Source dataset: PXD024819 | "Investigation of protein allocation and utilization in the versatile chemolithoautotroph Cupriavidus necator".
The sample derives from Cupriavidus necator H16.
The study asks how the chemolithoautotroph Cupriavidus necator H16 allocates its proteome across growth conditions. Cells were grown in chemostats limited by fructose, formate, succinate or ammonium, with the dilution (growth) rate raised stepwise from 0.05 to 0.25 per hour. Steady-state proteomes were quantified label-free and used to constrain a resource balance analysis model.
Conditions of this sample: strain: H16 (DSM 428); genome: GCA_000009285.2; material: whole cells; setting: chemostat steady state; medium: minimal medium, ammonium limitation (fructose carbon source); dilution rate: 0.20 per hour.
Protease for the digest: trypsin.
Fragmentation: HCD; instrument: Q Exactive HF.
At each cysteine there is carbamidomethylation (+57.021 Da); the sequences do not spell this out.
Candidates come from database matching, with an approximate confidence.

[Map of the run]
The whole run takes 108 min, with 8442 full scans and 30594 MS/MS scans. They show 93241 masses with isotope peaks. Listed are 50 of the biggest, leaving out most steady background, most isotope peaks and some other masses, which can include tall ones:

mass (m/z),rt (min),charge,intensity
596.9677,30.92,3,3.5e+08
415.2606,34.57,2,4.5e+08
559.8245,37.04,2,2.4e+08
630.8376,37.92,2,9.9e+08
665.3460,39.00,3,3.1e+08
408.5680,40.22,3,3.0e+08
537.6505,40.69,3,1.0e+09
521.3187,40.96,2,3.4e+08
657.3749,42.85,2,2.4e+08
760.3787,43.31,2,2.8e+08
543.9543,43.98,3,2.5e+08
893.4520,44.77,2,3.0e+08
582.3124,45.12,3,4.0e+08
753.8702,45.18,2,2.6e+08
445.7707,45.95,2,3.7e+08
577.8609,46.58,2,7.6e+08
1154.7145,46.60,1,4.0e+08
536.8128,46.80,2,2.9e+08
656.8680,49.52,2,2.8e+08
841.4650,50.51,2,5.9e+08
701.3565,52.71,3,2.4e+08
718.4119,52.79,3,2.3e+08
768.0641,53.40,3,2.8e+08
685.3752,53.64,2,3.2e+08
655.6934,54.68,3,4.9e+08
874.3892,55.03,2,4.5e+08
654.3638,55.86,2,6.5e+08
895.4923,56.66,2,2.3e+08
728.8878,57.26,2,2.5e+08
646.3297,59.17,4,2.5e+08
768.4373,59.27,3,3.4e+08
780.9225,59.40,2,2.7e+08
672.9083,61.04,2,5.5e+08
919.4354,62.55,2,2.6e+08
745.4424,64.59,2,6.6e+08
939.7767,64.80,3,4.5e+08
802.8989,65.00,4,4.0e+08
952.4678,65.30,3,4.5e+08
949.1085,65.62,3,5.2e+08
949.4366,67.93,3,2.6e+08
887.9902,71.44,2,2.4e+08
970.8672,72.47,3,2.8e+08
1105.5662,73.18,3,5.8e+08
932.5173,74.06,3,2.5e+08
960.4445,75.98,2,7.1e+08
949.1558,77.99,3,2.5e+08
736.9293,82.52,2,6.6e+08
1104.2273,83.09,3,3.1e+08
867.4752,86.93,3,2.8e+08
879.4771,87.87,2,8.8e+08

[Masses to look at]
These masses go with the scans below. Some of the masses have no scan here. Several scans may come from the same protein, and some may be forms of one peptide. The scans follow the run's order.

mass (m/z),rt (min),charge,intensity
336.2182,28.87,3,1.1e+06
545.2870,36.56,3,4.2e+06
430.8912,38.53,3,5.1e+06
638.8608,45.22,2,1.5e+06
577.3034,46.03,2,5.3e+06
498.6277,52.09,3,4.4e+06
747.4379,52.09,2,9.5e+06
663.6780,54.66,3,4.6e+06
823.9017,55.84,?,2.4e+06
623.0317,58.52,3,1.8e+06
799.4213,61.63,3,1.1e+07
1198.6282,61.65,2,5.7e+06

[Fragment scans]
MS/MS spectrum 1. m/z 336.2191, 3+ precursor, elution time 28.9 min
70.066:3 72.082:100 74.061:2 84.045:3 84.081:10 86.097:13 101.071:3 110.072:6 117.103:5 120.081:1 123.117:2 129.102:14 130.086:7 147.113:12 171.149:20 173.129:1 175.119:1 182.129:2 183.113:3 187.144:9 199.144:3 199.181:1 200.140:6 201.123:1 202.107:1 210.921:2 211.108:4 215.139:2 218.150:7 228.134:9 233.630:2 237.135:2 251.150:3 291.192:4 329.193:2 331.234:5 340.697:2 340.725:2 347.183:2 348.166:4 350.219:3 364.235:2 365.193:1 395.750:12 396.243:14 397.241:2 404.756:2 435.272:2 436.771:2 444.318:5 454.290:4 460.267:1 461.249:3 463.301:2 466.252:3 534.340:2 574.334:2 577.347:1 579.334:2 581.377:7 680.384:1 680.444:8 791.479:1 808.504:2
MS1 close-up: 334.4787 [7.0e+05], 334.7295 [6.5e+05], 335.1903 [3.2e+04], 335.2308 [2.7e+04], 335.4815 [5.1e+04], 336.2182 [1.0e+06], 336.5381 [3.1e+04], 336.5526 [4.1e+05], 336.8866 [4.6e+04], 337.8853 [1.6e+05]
Identified fragments: Imm-V = 72.082 | a2 = 171.149 | y1-H2O = 129.102 | y7-NH3 2+ = 396.243 | Imm-L/I = 86.097 | y1 = 147.113 | Imm-K-NH3 = 84.081 | internal VQ = 228.134 | y6 = 680.444 | y5 = 581.377 | y1-NH3 = 130.086 | y2 = 218.150 | y2-H2O = 200.140 | Imm-H = 110.072 | y3 = 331.234 | y4 = 444.318 | y5 2+ = 291.192 | y8 2+ = 454.290 | Imm-Q = 101.071 | b2 = 199.144 | internal HL = 251.150 | Imm-Q-NH3 = 84.045 | internal VHL = 350.219 | y7 2+ = 404.756 | internal VH = 237.135 | y1 2+ = 74.061 | y6 2+ = 340.725 | internal HLLA = 435.272 | internal VHLL = 463.301 | internal HLL = 364.235 | y7 = 808.504 | internal QVH = 365.193 | y7-NH3 = 791.479 | y2-NH3 = 201.123
Rank 1: VVQVHLLAK (99%)
From: MarR family transcriptional regulator (H16_B0172, Q0K4V1)

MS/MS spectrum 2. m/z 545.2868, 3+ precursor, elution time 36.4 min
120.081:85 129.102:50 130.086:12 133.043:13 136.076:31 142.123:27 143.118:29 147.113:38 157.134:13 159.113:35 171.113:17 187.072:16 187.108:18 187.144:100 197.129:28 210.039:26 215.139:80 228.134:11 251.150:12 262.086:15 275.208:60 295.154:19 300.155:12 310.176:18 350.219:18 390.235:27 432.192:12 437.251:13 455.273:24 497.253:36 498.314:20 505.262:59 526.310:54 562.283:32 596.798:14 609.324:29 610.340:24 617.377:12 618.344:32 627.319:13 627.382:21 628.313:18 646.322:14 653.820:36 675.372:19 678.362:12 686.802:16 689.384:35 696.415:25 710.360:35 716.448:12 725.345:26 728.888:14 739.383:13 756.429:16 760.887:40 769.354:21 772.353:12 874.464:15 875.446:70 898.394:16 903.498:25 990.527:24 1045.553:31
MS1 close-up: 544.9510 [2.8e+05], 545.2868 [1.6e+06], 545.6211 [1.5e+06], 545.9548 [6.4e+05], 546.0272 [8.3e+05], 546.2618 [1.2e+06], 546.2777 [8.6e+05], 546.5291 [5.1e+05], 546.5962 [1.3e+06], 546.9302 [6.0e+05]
Identified fragments: nothing assigned
Rank 1: no reliable match
A peptide near this m/z would explain some peaks: VHIM[Oxidation]LEECGLEYK, 3+, precursor 546.26. Ions: y1 = 147.113 | y2 = 310.176 | b3 = 350.219 | b4 = 497.253 | y5 = 609.324 | b5 = 610.340 | b6 = 739.383 | y6 = 769.354 | y7 = 898.394

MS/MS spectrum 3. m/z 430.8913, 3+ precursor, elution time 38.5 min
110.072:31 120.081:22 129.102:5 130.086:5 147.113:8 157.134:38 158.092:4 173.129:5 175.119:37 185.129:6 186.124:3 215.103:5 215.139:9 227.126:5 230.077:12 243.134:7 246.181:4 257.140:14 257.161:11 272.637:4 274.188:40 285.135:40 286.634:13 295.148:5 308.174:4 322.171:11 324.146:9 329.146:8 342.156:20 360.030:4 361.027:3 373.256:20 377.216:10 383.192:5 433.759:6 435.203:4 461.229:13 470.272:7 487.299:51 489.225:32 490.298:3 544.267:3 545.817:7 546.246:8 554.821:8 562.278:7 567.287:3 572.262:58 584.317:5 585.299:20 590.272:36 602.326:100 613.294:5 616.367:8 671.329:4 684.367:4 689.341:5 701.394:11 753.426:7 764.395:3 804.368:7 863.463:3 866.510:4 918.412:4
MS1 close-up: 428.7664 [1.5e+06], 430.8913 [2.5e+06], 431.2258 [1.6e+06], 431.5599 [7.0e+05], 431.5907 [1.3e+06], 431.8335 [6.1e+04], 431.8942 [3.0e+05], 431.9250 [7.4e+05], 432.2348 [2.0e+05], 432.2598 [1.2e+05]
Identified fragments: y5 = 602.326 | b5-H2O = 572.262 | y4 = 487.299 | b2 = 285.135 | y2 = 274.188 | y1 = 175.119 | b5 = 590.272 | b4 = 489.225 | Imm-H = 110.072 | Imm-F = 120.081 | y5-NH3 = 585.299 | b3 = 342.156 | y3 = 373.256 | a2 = 257.140 | a4 = 461.229 | b5-H2O 2+ = 286.634 | internal DN = 230.077 | y6 = 701.394 | y2-NH3 = 257.161 | b3-H2O = 324.146 | internal VDN = 329.146 | y4-NH3 = 470.272 | b7 = 804.368 | a5 = 562.278 | internal VD = 215.103 | y5-H2O = 584.317 | b6 = 689.341 | b8 = 918.412 | b6-H2O = 671.329 | y1-NH3 = 158.092 | y6-NH3 = 684.367
Rank 1: HFGFTVDNVVR (99%)
From: Transketolase (tktA, Q0K6Z9)

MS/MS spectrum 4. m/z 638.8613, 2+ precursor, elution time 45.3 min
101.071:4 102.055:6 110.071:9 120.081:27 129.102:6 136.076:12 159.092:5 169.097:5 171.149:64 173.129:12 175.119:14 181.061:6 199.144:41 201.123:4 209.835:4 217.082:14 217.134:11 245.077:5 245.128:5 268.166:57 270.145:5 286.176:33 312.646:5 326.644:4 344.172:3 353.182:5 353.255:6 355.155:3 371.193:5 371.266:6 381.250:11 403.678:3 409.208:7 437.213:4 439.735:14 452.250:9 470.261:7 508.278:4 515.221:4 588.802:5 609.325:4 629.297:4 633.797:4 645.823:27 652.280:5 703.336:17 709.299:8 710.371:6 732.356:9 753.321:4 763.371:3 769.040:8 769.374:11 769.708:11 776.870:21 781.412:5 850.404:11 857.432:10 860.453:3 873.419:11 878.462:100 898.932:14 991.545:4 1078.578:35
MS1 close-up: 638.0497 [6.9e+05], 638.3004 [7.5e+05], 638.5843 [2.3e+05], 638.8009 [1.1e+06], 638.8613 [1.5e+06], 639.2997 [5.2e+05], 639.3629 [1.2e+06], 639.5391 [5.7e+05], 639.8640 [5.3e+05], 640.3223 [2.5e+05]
Identified fragments: y8 = 878.462 | a2 = 171.149 | b3-H2O = 268.166 | b2 = 199.144 | y10 = 1078.578 | b3 = 286.176 | Imm-F = 120.081 | y8 2+ = 439.735 | internal SI-CO = 173.129 | b4-H2O = 381.250 | y3 = 409.208 | internal PATTV = 470.261 | y1-H2O = 129.102 | y6 = 710.371 | internal PA = 169.097 | internal PAT = 270.145 | y7 = 781.412 | internal PATT = 371.193 | y5 = 609.325 | y9 = 991.545 | y4 = 508.278 | internal SI = 201.123 | y8-H2O = 860.453
Rank 1: VVSIPATTVFDK (99%)
From: Transketolase (tktA, Q0K6Z9)

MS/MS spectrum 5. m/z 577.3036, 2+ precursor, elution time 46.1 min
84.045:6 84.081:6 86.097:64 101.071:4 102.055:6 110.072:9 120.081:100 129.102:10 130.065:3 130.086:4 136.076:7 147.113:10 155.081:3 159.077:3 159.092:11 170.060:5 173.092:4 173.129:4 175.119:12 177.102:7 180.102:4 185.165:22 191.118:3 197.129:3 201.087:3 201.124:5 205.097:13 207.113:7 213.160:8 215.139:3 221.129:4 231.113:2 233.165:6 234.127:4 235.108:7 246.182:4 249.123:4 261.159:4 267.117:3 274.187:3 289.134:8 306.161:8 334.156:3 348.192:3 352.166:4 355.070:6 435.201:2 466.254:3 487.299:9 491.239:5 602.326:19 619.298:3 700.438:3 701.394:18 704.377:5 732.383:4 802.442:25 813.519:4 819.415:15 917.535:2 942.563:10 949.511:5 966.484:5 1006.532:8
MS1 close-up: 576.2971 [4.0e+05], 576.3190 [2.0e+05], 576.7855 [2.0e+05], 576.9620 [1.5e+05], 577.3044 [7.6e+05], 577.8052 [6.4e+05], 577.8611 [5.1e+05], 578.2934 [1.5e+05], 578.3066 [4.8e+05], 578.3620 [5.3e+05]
Compared with scan 3, the neutral mass is about 137.06 Da lighter. Shared peaks include that scan's y1, y2, y4, y5 and y6. Moved by the same mass: that scan's b3 to 205.097 (b2 here), b4 to 352.166 (b3 here).
Identified fragments: Imm-F = 120.081 | y7 = 802.442 | y5 = 602.326 | y6 = 701.394 | b2 = 205.097 | y1 = 175.119 | y4 = 487.299 | y9 = 1006.532 | a2 = 177.102 | y8 = 949.511 | internal TV = 201.124 | internal FT-CO = 221.129 | internal FT = 249.123 | internal TV-CO = 173.129 | b3 = 352.166 | y2 = 274.187 | internal FTV = 348.192 | b3-H2O = 334.156 | y8-H2O 2+ = 466.254 | internal FT-H2O = 231.113 | b4-H2O = 435.201
Rank 1: FGFTVDNVVR (99%)
From: Transketolase (tktA, Q0K6Z9)

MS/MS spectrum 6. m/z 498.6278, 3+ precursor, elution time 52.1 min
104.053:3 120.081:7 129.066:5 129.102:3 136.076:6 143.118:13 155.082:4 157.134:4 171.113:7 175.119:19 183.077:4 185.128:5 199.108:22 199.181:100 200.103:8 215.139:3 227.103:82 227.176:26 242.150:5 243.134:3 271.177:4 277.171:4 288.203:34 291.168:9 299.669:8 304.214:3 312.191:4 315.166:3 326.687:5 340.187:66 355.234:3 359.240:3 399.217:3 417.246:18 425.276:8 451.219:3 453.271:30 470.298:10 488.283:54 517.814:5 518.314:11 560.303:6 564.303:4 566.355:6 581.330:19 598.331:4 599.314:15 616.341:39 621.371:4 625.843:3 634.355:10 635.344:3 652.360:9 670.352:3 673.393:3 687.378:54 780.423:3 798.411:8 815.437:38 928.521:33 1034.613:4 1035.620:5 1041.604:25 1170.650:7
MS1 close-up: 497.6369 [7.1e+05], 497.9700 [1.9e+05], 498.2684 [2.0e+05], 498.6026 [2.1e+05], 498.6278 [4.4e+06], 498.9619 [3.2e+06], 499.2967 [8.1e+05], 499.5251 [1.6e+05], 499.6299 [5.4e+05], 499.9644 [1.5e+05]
Identified fragments: a2 = 199.181 | internal PE = 227.103 | internal IPE = 340.187 | y4 = 488.283 | y6 = 687.378 | y5 = 616.341 | y7 = 815.437 | y2 = 288.203 | y8 = 928.521 | b4 = 453.271 | b2 = 227.176 | y9 = 1041.604 | internal PE-CO = 199.108 | y1 = 175.119 | internal PEILQ = 581.330 | y3 = 417.246 | y5-NH3 = 599.314 | y11 2+ = 634.355 | internal QA = 200.103 | y5-H2O 2+ = 299.669 | y7-NH3 = 798.411 | a4 = 425.276 | y10 = 1170.650 | b5 = 566.355 | internal LQ = 242.150 | y2-NH3 = 271.177 | y5-H2O = 598.331 | y11-NH3 2+ = 625.843 | y6-NH3 = 670.352 | y7-H2O 2+ = 399.217 | internal ILQ = 355.234 | internal EI = 243.134 | internal EI-CO = 215.139
Rank 1: LIPEILQAQAEIR (99%)
From: Amidohydrolase (hipO, Q0K6J8)

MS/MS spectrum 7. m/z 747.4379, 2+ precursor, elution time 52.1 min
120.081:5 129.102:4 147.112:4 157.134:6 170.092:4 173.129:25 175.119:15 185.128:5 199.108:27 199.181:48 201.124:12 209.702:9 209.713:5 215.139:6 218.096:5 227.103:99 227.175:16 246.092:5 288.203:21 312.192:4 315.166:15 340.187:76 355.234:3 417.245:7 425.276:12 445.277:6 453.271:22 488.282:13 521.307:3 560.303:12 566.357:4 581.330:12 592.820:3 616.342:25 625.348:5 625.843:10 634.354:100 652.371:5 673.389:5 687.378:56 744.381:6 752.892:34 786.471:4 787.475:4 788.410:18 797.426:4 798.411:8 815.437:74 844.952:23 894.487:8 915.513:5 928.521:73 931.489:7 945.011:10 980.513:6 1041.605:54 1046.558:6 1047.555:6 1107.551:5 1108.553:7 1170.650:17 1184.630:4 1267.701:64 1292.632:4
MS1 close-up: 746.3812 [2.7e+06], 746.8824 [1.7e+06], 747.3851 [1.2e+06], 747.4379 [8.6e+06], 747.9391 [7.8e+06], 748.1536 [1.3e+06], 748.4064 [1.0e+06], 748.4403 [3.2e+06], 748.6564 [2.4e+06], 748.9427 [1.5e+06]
Same neutral mass as scan 6, at another charge and at about the same time. Recurring here: that scan's y4, y5, y6, y7, y8, y9, y10 and y11 2+.
Identified fragments: y11 2+ = 634.354 | internal PE = 227.103 | internal IPE = 340.187 | y7 = 815.437 | y8 = 928.521 | y11 = 1267.701 | y6 = 687.378 | y9 = 1041.605 | a2 = 199.181 | internal PE-CO = 199.108 | y5 = 616.342 | b4 = 453.271 | y2 = 288.203 | y10 = 1170.650 | b2 = 227.175 | y1 = 175.119 | y4 = 488.282 | a4 = 425.276 | internal PEILQ = 581.330 | y11-NH3 2+ = 625.843 | y7-NH3 = 798.411 | y3 = 417.245 | internal PEILQA = 652.371 | y11-H2O 2+ = 625.348 | b5 = 566.357 | y7-H2O = 797.426 | y9 2+ = 521.307 | internal ILQ = 355.234
Rank 1: LIPEILQAQAEIR (99%)
From: Amidohydrolase (hipO, Q0K6J8)

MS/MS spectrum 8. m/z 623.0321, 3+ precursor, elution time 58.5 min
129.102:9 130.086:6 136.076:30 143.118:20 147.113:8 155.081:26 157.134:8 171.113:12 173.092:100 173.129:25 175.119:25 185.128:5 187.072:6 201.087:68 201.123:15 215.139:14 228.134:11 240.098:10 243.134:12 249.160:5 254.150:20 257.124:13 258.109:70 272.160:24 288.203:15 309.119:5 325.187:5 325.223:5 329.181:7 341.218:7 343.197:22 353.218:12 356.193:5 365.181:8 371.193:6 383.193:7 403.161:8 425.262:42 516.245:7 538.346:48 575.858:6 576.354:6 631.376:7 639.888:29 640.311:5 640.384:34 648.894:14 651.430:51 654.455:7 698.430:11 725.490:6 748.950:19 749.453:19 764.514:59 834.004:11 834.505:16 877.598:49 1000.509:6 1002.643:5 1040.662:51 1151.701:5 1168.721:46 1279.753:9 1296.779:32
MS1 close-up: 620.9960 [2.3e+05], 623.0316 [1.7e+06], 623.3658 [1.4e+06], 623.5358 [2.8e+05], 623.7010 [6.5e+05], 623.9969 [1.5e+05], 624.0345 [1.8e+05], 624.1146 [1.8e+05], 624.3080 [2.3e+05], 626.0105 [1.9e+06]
Identified fragments: a2 = 173.092 | b3 = 258.109 | b2 = 201.087 | y6 = 764.514 | y8 = 1040.662 | y5 = 651.430 | y7 = 877.598 | y4 = 538.346 | y9 = 1168.721 | y3 = 425.262 | y10-NH3 2+ = 640.384 | y10 = 1296.779 | Imm-Y = 136.076 | y1 = 175.119 | internal TV-CO = 173.129 | internal GLT = 272.160 | a4 = 343.197 | internal GL-CO = 143.118 | internal GLT-H2O = 254.150 | y12 2+ isotope = 749.453 | y12 2+ = 748.950 | y14 2+ isotope = 834.505 | y2 = 288.203 | internal TV = 201.123 | internal LT = 215.139 | y10 2+ = 648.894 | internal QQ = 257.124 | internal GL = 171.113 | internal VQ = 228.134 | y11 2+ = 698.430 | y14 2+ = 834.004 | b3-H2O = 240.098 | y10-NH3 = 1279.753 | internal TVQ = 329.181 | internal EG = 187.072 | y9-NH3 2+ = 576.354 | b4 = 371.193 | y9-NH3 = 1151.701 | internal VQQ = 356.193
Rank 1: AEGLTVQQYLLLLHIR (99%)
From: MarR family transcriptional regulator (H16_B0172, Q0K4V1)

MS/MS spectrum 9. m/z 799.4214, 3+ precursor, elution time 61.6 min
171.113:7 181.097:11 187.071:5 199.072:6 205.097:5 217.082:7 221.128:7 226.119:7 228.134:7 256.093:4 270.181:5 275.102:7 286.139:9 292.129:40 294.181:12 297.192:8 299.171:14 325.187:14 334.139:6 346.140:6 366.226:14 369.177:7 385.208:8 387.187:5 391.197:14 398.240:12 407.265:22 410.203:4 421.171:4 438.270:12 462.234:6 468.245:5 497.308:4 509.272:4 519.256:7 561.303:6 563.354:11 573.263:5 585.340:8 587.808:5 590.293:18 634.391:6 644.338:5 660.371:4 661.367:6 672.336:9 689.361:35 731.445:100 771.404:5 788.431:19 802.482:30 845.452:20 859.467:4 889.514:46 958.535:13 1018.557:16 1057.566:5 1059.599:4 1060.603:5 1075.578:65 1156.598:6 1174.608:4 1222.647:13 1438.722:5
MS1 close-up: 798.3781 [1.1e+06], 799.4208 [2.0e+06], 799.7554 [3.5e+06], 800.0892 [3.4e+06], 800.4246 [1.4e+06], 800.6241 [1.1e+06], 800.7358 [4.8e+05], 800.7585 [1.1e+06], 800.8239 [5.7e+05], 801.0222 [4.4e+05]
Identified fragments: y7 = 731.445 | y11 = 1075.578 | y9 = 889.514 | b2 = 292.129 | b6 = 689.361 | y8 = 802.482 | y3 = 407.265 | b8 = 845.452 | b7 = 788.431 | b5 = 590.293 | y10 = 1018.557 | y7 2+ = 366.226 | b3 = 391.197 | internal PAGV = 325.187 | internal VQA = 299.171 | y12 = 1222.647 | b9 = 958.535 | internal VQAV = 398.240 | internal PAGVL = 438.270 | y2 = 294.181 | y5 = 563.354 | b6-NH3 = 672.336 | internal GID = 286.139 | internal VGID = 385.208 | internal PAGVLF = 585.340 | b4 = 519.256 | internal QV = 228.134 | internal DT = 217.082 | internal AV = 171.113 | internal PAG = 226.119 | b2-NH3 = 275.102 | b11-H2O = 1156.598 | internal DT-H2O = 199.072 | a6 = 661.367 | internal FGE = 334.139 | y6 = 634.391 | b5-NH3 = 573.263 | y14 = 1438.722 | internal GIDT = 387.187 | y11-H2O = 1057.566 | b7-NH3 = 771.404 | internal GE = 187.071 | internal AVV = 270.181 | internal FG = 205.097 | internal DTFG = 421.171 | b11 = 1174.608
Rank 1: YQVQAVVGIDTFGESAPAGVLFK (99%)
From: Transketolase (tktA, Q0K6Z9)

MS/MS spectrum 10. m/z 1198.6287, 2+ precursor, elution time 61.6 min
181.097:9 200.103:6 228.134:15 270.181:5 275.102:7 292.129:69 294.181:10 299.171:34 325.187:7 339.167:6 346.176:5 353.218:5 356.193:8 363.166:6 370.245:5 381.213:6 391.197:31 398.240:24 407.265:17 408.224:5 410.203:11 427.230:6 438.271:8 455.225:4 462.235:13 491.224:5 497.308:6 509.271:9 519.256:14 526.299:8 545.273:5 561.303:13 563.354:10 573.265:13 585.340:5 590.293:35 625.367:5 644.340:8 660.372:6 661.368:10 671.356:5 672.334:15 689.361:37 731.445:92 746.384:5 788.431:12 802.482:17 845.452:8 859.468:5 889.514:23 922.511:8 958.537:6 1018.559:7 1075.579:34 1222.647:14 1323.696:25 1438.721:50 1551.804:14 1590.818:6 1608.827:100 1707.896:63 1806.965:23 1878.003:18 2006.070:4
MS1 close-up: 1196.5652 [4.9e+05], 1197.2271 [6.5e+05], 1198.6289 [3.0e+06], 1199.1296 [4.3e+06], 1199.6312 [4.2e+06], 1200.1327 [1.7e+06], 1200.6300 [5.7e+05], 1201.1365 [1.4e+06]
The same neutral mass as scan 9, at another charge and at about the same time. The peaks in common include scan 9's y5, y7, y8, y9, y10, y11, y12 and y14.
Identified fragments: y16 = 1608.827 | y7 = 731.445 | b2 = 292.129 | y17 = 1707.896 | y14 = 1438.721 | b6 = 689.361 | b5 = 590.293 | y11 = 1075.579 | internal VQA = 299.171 | b3 = 391.197 | y13 = 1323.696 | internal VQAV = 398.240 | y9 = 889.514 | y18 = 1806.965 | y19 = 1878.003 | y8 = 802.482 | y3 = 407.265 | internal QV = 228.134 | b6-NH3 = 672.334 | y15 = 1551.804 | y12 = 1222.647 | b4 = 519.256 | b5-NH3 = 573.265 | b7 = 788.431 | a6 = 661.368 | y2 = 294.181 | y5 = 563.354 | internal QVQ = 356.193 | internal PAGVL = 438.271 | b8 = 845.452 | y10 = 1018.559 | b2-NH3 = 275.102 | internal PAGV = 325.187 | b9 = 958.537 | y16-H2O = 1590.818 | internal QVQA = 427.230 | internal QA = 200.103 | internal PAGVLF = 585.340 | internal AVV = 270.181 | b6-H2O = 671.356 | y20 = 2006.070
Rank 1: YQVQAVVGIDTFGESAPAGVLFK (99%)
From: Transketolase (tktA, Q0K6Z9)

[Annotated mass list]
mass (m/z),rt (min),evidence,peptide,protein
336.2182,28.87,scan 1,VVQVHLLAK,MarR family transcriptional regulator (Q0K4V1)
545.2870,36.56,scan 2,unlabelled,-
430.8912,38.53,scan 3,HFGFTVDNVVR,tktA
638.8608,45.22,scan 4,VVSIPATTVFDK,tktA
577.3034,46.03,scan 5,FGFTVDNVVR,tktA
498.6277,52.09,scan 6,LIPEILQAQAEIR,hipO
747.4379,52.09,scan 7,LIPEILQAQAEIR,hipO
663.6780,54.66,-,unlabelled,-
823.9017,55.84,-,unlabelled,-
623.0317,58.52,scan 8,AEGLTVQQYLLLLHIR,MarR family transcriptional regulator (Q0K4V1)
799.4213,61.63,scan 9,YQVQAVVGIDTFGESAPAGVLFK,tktA
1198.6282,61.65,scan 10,YQVQAVVGIDTFGESAPAGVLFK,tktA

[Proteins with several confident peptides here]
- Scans 1 and 8: 2 peptides of MarR family transcriptional regulator (H16_B0172, Q0K4V1). These scans cover residues 42-57 and 105-113 of its 152 residues.
- Scans 3, 4, 5, 9 and 10: 4 peptides of Transketolase (tktA, Q0K6Z9). These scans cover residues 596-607 and 637-670 of its 677 residues.